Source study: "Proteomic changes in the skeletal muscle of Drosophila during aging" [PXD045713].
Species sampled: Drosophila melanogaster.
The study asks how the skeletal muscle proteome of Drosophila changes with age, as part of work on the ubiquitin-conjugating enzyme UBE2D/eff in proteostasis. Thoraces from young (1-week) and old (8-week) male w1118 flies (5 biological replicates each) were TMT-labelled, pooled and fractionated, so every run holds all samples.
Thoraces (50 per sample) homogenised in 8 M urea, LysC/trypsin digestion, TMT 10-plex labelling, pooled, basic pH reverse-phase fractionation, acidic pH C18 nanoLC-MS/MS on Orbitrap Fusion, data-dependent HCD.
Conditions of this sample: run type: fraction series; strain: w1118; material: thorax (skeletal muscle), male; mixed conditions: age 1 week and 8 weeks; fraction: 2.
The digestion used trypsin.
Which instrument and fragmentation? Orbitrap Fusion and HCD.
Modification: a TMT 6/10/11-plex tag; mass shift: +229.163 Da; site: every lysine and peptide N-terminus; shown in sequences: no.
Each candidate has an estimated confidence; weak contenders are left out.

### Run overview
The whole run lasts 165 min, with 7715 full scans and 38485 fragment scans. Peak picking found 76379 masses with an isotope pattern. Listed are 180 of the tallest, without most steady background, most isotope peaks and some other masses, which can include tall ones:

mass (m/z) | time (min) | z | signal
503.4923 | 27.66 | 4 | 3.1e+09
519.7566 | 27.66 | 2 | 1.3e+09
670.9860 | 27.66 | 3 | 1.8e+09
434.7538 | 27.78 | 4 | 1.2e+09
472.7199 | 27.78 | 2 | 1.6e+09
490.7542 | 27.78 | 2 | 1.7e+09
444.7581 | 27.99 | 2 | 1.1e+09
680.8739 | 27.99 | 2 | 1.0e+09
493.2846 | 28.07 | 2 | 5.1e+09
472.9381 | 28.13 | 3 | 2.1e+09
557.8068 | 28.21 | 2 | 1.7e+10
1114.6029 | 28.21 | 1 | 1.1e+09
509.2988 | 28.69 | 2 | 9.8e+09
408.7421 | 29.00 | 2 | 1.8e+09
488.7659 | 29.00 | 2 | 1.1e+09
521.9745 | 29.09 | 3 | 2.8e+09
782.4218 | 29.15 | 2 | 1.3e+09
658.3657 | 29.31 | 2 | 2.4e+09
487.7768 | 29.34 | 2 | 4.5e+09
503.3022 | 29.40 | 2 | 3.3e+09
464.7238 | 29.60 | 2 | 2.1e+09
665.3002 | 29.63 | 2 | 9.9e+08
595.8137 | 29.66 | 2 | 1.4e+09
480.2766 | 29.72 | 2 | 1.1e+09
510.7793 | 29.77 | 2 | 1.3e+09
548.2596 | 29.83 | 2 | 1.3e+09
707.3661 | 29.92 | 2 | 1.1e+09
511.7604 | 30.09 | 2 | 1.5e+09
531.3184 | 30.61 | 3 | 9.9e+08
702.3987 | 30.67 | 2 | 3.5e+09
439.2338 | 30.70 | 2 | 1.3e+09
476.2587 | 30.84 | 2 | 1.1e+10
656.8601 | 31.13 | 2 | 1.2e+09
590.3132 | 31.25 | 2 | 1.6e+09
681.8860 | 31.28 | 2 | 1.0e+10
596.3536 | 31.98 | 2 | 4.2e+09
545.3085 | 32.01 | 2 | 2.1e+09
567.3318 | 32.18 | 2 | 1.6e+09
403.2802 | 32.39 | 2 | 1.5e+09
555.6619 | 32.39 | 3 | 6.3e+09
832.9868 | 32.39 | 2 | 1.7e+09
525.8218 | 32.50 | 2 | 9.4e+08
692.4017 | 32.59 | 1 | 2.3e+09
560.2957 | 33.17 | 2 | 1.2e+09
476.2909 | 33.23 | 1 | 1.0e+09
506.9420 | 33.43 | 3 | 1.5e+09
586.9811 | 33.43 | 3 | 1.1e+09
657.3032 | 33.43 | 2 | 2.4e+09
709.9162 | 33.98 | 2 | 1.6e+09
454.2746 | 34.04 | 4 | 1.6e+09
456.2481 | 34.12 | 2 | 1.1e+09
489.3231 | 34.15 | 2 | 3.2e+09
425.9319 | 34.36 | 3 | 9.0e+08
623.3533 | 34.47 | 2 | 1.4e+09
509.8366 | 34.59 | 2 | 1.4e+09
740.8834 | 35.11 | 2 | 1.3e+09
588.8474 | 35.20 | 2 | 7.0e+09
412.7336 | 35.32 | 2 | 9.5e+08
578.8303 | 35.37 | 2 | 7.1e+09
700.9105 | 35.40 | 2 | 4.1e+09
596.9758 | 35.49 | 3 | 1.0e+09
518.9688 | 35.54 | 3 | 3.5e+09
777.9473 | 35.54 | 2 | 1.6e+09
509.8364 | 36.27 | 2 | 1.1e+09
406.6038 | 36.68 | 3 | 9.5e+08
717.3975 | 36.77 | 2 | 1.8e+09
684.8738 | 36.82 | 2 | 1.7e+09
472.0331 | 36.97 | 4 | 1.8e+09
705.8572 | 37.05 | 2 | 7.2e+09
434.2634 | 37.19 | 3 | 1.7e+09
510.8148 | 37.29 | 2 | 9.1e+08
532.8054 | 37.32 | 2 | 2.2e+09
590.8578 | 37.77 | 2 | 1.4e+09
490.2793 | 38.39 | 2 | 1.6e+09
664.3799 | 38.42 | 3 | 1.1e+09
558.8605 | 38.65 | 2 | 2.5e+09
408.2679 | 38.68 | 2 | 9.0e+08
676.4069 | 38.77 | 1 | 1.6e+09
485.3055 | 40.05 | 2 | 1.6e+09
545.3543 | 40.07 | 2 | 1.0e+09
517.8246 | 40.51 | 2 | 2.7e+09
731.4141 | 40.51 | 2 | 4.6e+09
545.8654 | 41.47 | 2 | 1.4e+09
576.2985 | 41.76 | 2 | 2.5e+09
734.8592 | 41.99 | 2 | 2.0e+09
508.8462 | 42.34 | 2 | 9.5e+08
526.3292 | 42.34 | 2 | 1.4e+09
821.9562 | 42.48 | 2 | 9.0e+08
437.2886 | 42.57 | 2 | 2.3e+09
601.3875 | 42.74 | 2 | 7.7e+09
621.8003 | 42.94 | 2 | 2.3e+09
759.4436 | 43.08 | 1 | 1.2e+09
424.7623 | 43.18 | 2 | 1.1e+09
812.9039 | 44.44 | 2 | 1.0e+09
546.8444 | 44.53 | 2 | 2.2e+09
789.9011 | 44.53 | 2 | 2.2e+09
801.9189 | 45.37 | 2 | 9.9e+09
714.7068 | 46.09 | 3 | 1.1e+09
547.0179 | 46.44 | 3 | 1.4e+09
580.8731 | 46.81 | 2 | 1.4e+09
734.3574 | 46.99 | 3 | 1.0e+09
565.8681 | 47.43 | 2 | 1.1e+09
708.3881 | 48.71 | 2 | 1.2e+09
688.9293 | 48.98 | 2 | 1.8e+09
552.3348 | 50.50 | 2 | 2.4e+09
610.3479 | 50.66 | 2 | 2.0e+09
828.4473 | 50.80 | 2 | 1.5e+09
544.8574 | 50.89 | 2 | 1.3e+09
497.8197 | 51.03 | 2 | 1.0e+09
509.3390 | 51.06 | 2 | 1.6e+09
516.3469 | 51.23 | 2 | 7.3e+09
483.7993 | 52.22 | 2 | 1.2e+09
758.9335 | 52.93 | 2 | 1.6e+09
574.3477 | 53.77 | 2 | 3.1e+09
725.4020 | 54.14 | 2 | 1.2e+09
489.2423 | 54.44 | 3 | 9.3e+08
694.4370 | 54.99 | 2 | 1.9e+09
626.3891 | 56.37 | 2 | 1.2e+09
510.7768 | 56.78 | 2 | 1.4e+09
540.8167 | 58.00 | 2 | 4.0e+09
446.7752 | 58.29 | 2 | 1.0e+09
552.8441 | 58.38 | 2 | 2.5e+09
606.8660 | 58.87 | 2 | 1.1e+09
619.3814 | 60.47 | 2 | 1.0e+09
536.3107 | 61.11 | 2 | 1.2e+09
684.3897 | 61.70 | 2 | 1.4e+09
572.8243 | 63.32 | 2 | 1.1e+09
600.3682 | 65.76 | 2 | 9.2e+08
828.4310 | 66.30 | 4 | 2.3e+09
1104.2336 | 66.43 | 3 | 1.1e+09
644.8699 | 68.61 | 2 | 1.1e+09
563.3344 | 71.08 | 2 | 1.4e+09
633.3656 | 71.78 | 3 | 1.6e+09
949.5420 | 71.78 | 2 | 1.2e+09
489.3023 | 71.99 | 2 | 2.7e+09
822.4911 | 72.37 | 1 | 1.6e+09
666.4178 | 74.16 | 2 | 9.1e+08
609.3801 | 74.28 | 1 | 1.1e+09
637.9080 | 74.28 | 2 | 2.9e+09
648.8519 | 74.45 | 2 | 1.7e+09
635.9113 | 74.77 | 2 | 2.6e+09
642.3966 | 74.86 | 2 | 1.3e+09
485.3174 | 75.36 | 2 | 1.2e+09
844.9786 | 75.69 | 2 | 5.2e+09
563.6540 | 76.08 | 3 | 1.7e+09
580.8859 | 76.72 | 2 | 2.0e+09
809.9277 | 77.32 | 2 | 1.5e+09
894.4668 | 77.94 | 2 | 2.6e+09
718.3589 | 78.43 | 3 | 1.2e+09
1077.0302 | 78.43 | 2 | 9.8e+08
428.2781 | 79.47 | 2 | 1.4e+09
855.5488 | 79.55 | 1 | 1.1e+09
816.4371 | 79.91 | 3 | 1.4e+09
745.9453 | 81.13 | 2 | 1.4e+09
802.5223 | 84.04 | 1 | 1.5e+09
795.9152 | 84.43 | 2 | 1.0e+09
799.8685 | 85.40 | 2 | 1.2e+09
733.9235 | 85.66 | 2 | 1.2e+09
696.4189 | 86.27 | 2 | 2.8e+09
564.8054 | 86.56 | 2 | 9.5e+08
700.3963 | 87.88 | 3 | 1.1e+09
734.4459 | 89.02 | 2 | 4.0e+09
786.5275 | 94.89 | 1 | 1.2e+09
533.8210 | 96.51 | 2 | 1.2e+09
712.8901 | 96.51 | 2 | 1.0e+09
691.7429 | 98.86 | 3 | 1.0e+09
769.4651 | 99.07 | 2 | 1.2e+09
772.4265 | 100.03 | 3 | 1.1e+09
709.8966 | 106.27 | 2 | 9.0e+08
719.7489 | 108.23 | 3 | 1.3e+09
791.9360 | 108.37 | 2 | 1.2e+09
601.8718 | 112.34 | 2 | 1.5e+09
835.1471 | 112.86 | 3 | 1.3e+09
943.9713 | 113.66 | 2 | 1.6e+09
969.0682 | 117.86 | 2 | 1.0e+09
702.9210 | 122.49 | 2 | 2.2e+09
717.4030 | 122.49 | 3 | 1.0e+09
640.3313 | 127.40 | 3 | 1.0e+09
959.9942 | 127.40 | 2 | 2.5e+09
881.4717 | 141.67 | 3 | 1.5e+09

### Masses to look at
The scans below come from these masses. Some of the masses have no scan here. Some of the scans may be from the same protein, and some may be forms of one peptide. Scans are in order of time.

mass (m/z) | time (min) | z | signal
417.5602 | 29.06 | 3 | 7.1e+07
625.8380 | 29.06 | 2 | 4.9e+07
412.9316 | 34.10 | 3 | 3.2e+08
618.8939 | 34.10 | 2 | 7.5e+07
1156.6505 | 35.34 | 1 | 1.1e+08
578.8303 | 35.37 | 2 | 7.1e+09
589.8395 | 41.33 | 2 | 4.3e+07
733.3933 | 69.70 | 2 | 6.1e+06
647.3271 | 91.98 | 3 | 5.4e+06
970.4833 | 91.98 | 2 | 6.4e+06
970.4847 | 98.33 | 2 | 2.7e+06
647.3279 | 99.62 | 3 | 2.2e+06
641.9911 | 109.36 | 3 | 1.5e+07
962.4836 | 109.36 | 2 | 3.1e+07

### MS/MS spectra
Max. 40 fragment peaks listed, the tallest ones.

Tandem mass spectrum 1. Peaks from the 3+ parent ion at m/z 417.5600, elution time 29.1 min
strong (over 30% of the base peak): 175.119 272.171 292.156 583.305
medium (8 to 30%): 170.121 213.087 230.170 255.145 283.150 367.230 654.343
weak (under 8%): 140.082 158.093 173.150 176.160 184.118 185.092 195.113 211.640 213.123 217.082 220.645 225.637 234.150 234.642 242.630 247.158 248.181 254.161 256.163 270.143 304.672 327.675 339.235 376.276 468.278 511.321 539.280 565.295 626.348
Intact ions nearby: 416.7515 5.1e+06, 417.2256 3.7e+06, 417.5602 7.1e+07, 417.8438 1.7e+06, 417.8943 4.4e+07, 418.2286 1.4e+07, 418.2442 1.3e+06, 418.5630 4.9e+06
Proposed sequence: HTDAIPDPR
ID confidence: 99%
Interpreted peaks: y1-NH3 = 158.093, y1 = 175.119, b1 2+ = 184.118, internal-PD-CO = 185.092, internal-PD = 213.087, internal-TD = 217.082, b2-H2O 2+ = 225.637, intact tag = 230.170, b2 2+ = 234.642, y4 2+ = 242.630, y2-H2O = 254.161, y2-NH3 = 255.145, y2 = 272.171, b3-H2O 2+ = 283.150, b3 2+ = 292.156, b4 2+ = 327.675, a1 = 339.235, b1 = 367.230, b2 = 468.278, b3-H2O = 565.295, b3 = 583.305, a4 = 626.348, b4 = 654.343

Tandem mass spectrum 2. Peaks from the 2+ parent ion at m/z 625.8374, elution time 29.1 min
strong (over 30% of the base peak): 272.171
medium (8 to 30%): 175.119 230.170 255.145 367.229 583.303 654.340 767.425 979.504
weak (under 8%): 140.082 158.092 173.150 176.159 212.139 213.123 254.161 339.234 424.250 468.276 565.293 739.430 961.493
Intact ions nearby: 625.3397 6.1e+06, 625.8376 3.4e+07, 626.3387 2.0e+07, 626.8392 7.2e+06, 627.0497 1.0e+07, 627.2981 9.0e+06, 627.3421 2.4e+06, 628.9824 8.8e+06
The same neutral mass as scan 1, in a different charge state and at about the same time. Recurring here: that scan's b1, b2, b3, b4, y1 and y2.
Proposed sequence: HTDAIPDPR
ID confidence: 99%
Interpreted peaks: y1-NH3 = 158.092, y1 = 175.119, intact tag = 230.170, y2-H2O = 254.161, y2-NH3 = 255.145, y2 = 272.171, a1 = 339.234, b1 = 367.229, b2 = 468.276, b3-H2O = 565.293, b3 = 583.303, b4 = 654.340, a5 = 739.430, b5 = 767.425, b7-H2O = 961.493, b7 = 979.504

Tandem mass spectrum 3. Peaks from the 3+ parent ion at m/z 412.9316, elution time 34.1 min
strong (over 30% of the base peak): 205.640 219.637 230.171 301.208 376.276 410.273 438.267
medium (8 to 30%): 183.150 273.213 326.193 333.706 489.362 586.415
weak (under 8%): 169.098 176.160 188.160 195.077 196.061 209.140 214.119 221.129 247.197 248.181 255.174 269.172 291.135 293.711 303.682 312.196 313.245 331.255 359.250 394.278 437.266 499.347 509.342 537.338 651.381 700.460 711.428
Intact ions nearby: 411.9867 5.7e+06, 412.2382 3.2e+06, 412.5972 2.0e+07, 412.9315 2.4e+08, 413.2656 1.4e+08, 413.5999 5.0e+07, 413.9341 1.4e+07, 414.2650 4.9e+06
Proposed sequence: AHVNPLK
ID confidence: 99%
Interpreted peaks: internal-VN = 214.119, b2 2+ = 219.637, intact tag = 230.171, b3 2+ = 269.172, a1 = 273.213, y3 2+ = 293.711, b1 = 301.208, b4 2+ = 326.193, y1-NH3 = 359.250, y1 = 376.276, a2 = 410.273, b2 = 438.267, y2 = 489.362, a3 = 509.342, b3 = 537.338, y3 = 586.415, b4 = 651.381, y4 = 700.460

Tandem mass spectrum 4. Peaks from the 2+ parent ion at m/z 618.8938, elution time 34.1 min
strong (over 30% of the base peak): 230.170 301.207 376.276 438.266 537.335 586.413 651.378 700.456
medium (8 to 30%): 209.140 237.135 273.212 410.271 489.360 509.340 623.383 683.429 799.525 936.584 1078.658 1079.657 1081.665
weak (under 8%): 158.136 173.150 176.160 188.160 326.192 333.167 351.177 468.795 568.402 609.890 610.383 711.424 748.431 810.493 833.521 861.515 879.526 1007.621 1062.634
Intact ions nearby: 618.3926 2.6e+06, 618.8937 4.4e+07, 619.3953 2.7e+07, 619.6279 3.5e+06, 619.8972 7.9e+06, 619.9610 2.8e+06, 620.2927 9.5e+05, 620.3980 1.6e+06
The same neutral mass as scan 3, at another charge and at about the same time. The peaks in common include scan 3's b2, b3, b4, b4 2+, y1, y2, y3 and y4.
Proposed sequence: AHVNPLK
ID confidence: 99%
Interpreted peaks: internal-HV-CO = 209.140, intact tag = 230.170, internal-HV = 237.135, a1 = 273.212, b1 = 301.207, b4 2+ = 326.192, internal-HVN = 351.177, y1 = 376.276, a2 = 410.271, b2 = 438.266, y6 2+ = 468.795, y2 = 489.360, a3 = 509.340, b3 = 537.335, y3-H2O = 568.402, y3 = 586.413, precursor-H2O 2+ = 609.890, precursor-NH3 2+ = 610.383, a4 = 623.383, b4 = 651.378, y4-NH3 = 683.429, y4 = 700.456, b5 = 748.431, y5 = 799.525, a6 = 833.521, b6 = 861.515, y6 = 936.584

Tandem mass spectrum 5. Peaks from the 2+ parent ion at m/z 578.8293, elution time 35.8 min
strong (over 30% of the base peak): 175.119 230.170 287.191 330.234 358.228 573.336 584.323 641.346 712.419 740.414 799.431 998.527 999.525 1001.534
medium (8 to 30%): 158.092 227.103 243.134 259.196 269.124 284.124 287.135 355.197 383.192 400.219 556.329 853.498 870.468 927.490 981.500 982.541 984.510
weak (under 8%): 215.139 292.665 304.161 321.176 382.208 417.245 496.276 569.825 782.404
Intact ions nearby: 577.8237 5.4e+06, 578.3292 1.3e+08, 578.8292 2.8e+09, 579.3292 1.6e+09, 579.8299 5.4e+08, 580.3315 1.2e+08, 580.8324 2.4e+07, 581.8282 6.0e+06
Proposed sequence: GAPEGVLER
ID confidence: 99%
Interpreted peaks: y1-NH3 = 158.092, y1 = 175.119, internal-LE-CO = 215.139, internal-PE = 227.103, intact tag = 230.170, internal-LE = 243.134, a1 = 259.196, internal-PEG = 284.124, y2-NH3 = 287.135, b1 = 287.191, y2 = 304.161, a2 = 330.234, b2 = 358.228, internal-PEGV = 383.192, y7 2+ = 400.219, y3 = 417.245, internal-PEGVL = 496.276, a4 = 556.329, precursor-H2O 2+ = 569.825, y5 = 573.336, b4 = 584.323, b5 = 641.346, a6 = 712.419, b6 = 740.414, y7-NH3 = 782.404, y7 = 799.431, b7 = 853.498, y8 = 870.468, b8 = 982.541

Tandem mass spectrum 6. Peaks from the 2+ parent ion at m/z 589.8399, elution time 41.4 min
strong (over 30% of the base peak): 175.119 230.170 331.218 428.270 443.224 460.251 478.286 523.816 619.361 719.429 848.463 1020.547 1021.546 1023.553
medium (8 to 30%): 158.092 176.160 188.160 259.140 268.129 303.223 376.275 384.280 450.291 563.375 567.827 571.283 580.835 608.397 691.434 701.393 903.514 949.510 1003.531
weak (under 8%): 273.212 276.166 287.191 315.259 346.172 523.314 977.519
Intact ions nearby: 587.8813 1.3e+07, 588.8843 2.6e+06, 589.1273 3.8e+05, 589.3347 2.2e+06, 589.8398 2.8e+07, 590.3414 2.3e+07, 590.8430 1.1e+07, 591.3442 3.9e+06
Proposed sequence: TFIQPSTR
ID confidence: 98%
Interpreted peaks: y1-NH3 = 158.092, y1 = 175.119, intact tag = 230.170, y2-NH3 = 259.140, y2 = 276.166, a1 = 303.223, b1 = 331.218, y3-NH3 = 346.172, y4-NH3 = 443.224, a2 = 450.291, y4 = 460.251, b2 = 478.286, a3 = 563.375, y5-NH3 = 571.283, precursor-H2O 2+ = 580.835, a4 = 691.434, y6 = 701.393, b4 = 719.429, y7 = 848.463, b6 = 903.514

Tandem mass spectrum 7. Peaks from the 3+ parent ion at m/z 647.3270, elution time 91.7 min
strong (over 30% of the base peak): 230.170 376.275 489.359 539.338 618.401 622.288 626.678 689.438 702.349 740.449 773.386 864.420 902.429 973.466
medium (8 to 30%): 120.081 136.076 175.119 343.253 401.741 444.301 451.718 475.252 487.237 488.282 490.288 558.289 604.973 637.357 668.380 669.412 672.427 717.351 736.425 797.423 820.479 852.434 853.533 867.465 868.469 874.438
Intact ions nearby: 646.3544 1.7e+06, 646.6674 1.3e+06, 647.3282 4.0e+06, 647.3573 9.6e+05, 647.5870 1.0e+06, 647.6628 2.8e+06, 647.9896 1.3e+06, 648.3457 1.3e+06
Proposed sequence: GMGM(+15.99)INNLFNDEAIR
ID confidence: 85%
Interpreted peaks: imm(F) = 120.081, y1 = 175.119, intact tag = 230.170, b3 = 475.252, y4 = 488.282, b4-CH4SO = 558.289, b4 = 622.288, y6 = 717.351, y7 = 864.420

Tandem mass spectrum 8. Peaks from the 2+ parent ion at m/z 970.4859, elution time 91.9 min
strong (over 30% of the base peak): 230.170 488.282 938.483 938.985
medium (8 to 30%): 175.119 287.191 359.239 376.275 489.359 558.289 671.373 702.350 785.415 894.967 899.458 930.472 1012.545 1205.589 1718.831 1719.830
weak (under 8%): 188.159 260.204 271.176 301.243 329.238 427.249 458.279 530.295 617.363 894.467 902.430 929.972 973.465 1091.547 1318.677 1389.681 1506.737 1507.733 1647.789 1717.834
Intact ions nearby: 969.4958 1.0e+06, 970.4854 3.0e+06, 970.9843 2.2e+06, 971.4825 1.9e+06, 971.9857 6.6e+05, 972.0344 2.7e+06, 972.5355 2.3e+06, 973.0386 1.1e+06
Proposed sequence: GM(+15.99)GMINNLFNDEAIR
ID confidence: 70%
Other candidates: GMGM(+15.99)INNLFNDEAIR (15%)
Interpreted peaks for the leading candidate: y1 = 175.119, intact tag = 230.170, y2-NH3 = 271.176, b1 = 287.191, y3 = 359.239, b3-CH4SO = 427.249, y4 = 488.282, b4-CH4SO = 558.289, b5-CH4SO = 671.373, b6-CH4SO = 785.415, b7-CH4SO = 899.458, precursor-CH4SO 2+ = 938.483, precursor-CH4SO 2+ isotope = 938.985, b8-CH4SO = 1012.545, y9 = 1091.547, y10 = 1205.589, y11 = 1318.677, y13 = 1506.737, y13 isotope = 1507.733

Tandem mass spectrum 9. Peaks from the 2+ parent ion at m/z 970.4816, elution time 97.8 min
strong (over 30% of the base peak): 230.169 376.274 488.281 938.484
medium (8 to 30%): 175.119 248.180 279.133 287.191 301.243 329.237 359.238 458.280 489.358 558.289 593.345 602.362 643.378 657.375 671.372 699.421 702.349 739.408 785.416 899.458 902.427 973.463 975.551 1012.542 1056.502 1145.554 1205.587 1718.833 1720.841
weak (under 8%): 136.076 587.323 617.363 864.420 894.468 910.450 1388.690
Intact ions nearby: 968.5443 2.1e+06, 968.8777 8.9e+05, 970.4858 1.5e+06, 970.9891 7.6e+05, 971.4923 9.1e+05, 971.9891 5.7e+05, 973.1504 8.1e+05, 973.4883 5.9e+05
Same neutral mass as scan 7, in a different charge state, but 6 min later. Shared peaks include that scan's y1, y4 and y7.
Proposed sequence: GMGM(+15.99)INNLFNDEAIR
ID confidence: 65%
Other candidates: GM(+15.99)GMINNLFNDEAIR (25%)
Interpreted peaks for the leading candidate: y1 = 175.119, intact tag = 230.169, b1 = 287.191, y3 = 359.238, y4 = 488.281, b4-CH4SO = 558.289, b5-CH4SO = 671.372, b6-CH4SO = 785.416, y7 = 864.420, b7-CH4SO = 899.458, precursor-CH4SO 2+ = 938.484, b8-CH4SO = 1012.542, y10 = 1205.587

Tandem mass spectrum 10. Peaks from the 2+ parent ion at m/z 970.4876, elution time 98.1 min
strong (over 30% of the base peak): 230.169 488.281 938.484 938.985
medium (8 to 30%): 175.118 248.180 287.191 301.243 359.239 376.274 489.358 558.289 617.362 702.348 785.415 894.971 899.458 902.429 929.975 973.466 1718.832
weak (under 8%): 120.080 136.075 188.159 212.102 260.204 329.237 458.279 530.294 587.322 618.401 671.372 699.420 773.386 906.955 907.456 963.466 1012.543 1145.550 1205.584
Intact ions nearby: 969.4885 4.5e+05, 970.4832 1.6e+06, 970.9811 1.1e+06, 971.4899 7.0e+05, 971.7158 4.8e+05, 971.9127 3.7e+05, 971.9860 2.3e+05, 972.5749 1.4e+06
Proposed sequence: GMGM(+15.99)INNLFNDEAIR
ID confidence: 70%
Other candidates: GM(+15.99)GMINNLFNDEAIR (20%)
Interpreted peaks for the leading candidate: imm(F) = 120.080, y1 = 175.118, intact tag = 230.169, b1 = 287.191, y3 = 359.239, y4 = 488.281, b4-CH4SO = 558.289, b5-CH4SO = 671.372, b6-CH4SO = 785.415, b7-CH4SO = 899.458, precursor-CH4SO 2+ = 938.484, b8-CH4SO = 1012.543, y10 = 1205.584

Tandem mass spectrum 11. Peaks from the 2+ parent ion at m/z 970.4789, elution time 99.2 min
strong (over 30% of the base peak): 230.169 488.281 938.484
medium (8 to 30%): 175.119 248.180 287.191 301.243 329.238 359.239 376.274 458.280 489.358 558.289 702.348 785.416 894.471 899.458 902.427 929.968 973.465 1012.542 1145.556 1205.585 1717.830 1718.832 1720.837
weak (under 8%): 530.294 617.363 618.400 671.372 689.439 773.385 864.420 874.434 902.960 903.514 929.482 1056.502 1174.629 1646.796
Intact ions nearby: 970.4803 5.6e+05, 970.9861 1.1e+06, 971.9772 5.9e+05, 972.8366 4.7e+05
The same neutral mass as scan 7, in a different charge state, but 8 min later. Shared peaks include that scan's y1, y4 and y7.
Proposed sequence: GMGM(+15.99)INNLFNDEAIR
ID confidence: 65%
Other candidates: GM(+15.99)GMINNLFNDEAIR (25%)
Interpreted peaks for the leading candidate: y1 = 175.119, intact tag = 230.169, b1 = 287.191, y3 = 359.239, y4 = 488.281, b4-CH4SO = 558.289, b5-CH4SO = 671.372, b6-CH4SO = 785.416, y7 = 864.420, b7-CH4SO = 899.458, precursor-CH4SO 2+ = 938.484, b8-CH4SO = 1012.542, y10 = 1205.585

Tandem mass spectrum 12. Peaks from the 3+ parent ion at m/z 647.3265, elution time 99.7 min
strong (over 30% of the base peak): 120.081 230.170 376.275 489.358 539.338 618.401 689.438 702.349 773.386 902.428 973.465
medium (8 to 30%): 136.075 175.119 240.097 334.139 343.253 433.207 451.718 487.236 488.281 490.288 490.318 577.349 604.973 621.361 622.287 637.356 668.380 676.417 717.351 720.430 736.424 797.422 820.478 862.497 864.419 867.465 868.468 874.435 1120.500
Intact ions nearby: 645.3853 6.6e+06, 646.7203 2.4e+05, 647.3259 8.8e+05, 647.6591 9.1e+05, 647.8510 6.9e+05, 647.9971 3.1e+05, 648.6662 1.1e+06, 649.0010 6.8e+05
The same precursor as scan 7, but 8 min later. Shared peaks include that scan's b4, y1, y4, y6 and y7.
Proposed sequence: GMGM(+15.99)INNLFNDEAIR
ID confidence: 50%
Other candidates: GM(+15.99)GMINNLFNDEAIR (40%)
Interpreted peaks for the leading candidate: imm(F) = 120.081, y1 = 175.119, intact tag = 230.170, y4 = 488.281, b4 = 622.287, y6 = 717.351, y7 = 864.419

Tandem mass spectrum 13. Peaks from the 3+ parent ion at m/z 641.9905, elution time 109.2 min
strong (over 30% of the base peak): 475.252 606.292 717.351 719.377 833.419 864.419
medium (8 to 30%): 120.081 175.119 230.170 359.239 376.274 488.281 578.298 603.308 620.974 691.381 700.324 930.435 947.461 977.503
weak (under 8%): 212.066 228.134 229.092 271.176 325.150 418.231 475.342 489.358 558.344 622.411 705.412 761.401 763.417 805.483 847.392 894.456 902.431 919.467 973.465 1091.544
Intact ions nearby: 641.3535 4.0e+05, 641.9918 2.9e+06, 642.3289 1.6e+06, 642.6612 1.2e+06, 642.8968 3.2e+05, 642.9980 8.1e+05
Relative to scan 7, this peptide measures about 16.01 Da lighter. The peaks in common include that scan's b3, y1, y4, y6 and y7. Shifted by that mass: that scan's b4 to 606.292.
Proposed sequence: GMGMINNLFNDEAIR
ID confidence: 99%
Interpreted peaks: imm(F) = 120.081, y1 = 175.119, internal-IN = 228.134, internal-NN = 229.092, intact tag = 230.170, y2-NH3 = 271.176, y3 = 359.239, b2 = 418.231, b3 = 475.252, y4 = 488.281, a4 = 578.298, y5 = 603.308, b4 = 606.292, a5 = 691.381, y6-NH3 = 700.324, y6 = 717.351, b5 = 719.377, b6 = 833.419, y7-NH3 = 847.392, y7 = 864.419, a7 = 919.467, b7-NH3 = 930.435, b7 = 947.461, y8 = 977.503, y9 = 1091.544

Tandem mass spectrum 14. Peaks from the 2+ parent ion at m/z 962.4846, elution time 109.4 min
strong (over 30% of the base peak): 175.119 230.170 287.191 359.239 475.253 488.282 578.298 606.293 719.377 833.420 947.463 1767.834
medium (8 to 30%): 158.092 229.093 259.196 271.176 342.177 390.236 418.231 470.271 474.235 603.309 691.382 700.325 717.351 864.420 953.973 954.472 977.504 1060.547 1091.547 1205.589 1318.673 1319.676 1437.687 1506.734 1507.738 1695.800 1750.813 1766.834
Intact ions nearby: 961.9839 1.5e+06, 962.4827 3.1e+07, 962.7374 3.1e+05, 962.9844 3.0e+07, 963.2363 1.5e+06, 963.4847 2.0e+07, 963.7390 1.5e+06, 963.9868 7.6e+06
The same neutral mass as scan 13, at another charge and at about the same time. Shared peaks include that scan's y1, y3, y4, y5, y6, y7, y8 and y9.
Proposed sequence: GMGMINNLFNDEAIR
ID confidence: 99%
Interpreted peaks: y1-NH3 = 158.092, y1 = 175.119, internal-NN = 229.093, intact tag = 230.170, a1 = 259.196, y2-NH3 = 271.176, b1 = 287.191, internal-INN = 342.177, y3 = 359.239, a2 = 390.236, b2 = 418.231, y4-H2O = 470.271, b3 = 475.253, y4 = 488.282, a4 = 578.298, y5 = 603.309, b4 = 606.293, a5 = 691.382, y6-NH3 = 700.325, y6 = 717.351, b5 = 719.377, b6 = 833.420, y7 = 864.420, b7 = 947.463, precursor-NH3 2+ = 953.973, precursor-NH3 2+ isotope = 954.472, y8 = 977.504, b8 = 1060.547, y9 = 1091.547, y10 = 1205.589, y11 = 1318.673, y11 isotope = 1319.676, y13 = 1506.734, y13 isotope = 1507.738

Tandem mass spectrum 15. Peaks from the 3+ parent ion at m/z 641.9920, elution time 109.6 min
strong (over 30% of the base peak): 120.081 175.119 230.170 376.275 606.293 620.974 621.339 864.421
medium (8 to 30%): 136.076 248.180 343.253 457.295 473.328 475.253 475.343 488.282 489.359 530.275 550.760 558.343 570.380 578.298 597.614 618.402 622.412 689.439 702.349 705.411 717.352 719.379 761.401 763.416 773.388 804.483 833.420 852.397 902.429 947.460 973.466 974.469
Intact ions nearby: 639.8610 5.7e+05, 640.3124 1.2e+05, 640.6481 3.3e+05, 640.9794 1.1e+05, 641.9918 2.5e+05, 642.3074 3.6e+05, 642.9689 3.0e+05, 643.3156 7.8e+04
The same neutral mass as scan 14, in a different charge state and at about the same time. Shared peaks include scan 14's b4, b5, b6, b7, y1, y4, y6 and y7.
Proposed sequence: GMGMINNLFNDEAIR
ID confidence: 99%
Interpreted peaks: imm(F) = 120.081, y1 = 175.119, intact tag = 230.170, b3 = 475.253, y4 = 488.282, a4 = 578.298, b4 = 606.293, y6 = 717.352, b5 = 719.379, b6 = 833.420, y7 = 864.421, b7 = 947.460

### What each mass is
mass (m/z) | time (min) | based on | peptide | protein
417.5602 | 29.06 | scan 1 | HTDAIPDPR | SERCA
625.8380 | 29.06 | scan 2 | HTDAIPDPR | SERCA
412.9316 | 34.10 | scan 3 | AHVNPLK | Prat2
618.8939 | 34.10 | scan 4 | AHVNPLK | Prat2
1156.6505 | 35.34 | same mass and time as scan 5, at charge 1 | GAPEGVLER | SERCA
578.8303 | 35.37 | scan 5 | GAPEGVLER | SERCA
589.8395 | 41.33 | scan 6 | TFIQPSTR | Prat2
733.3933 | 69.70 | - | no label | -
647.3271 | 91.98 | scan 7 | GMGM(+15.99)INNLFNDEAIR | Prat2
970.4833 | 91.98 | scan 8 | GM(+15.99)GMINNLFNDEAIR (site uncertain) | Prat2
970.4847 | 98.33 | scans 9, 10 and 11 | GMGM(+15.99)INNLFNDEAIR (site uncertain) | Prat2
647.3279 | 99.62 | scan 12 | GMGM(+15.99)INNLFNDEAIR (site uncertain) | Prat2
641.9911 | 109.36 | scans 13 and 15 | GMGMINNLFNDEAIR | Prat2
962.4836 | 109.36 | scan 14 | GMGMINNLFNDEAIR | Prat2

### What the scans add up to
- Scans 1, 2 and 5: 2 peptides of Calcium-transporting ATPase sarcoplasmic/endoplasmic reticulum type (SERCA, P22700). These scans cover residues 190-198 and 516-524 of its 1020 residues.
- Scans 3, 4, 6, 7, 8, 9, 10, 11, 12, 13, 14 and 15: 3 peptides of Amidophosphoribosyltransferase (Prat2, Q967S0). These scans cover residues 112-126, 401-408 and 519-525 of its 547 residues.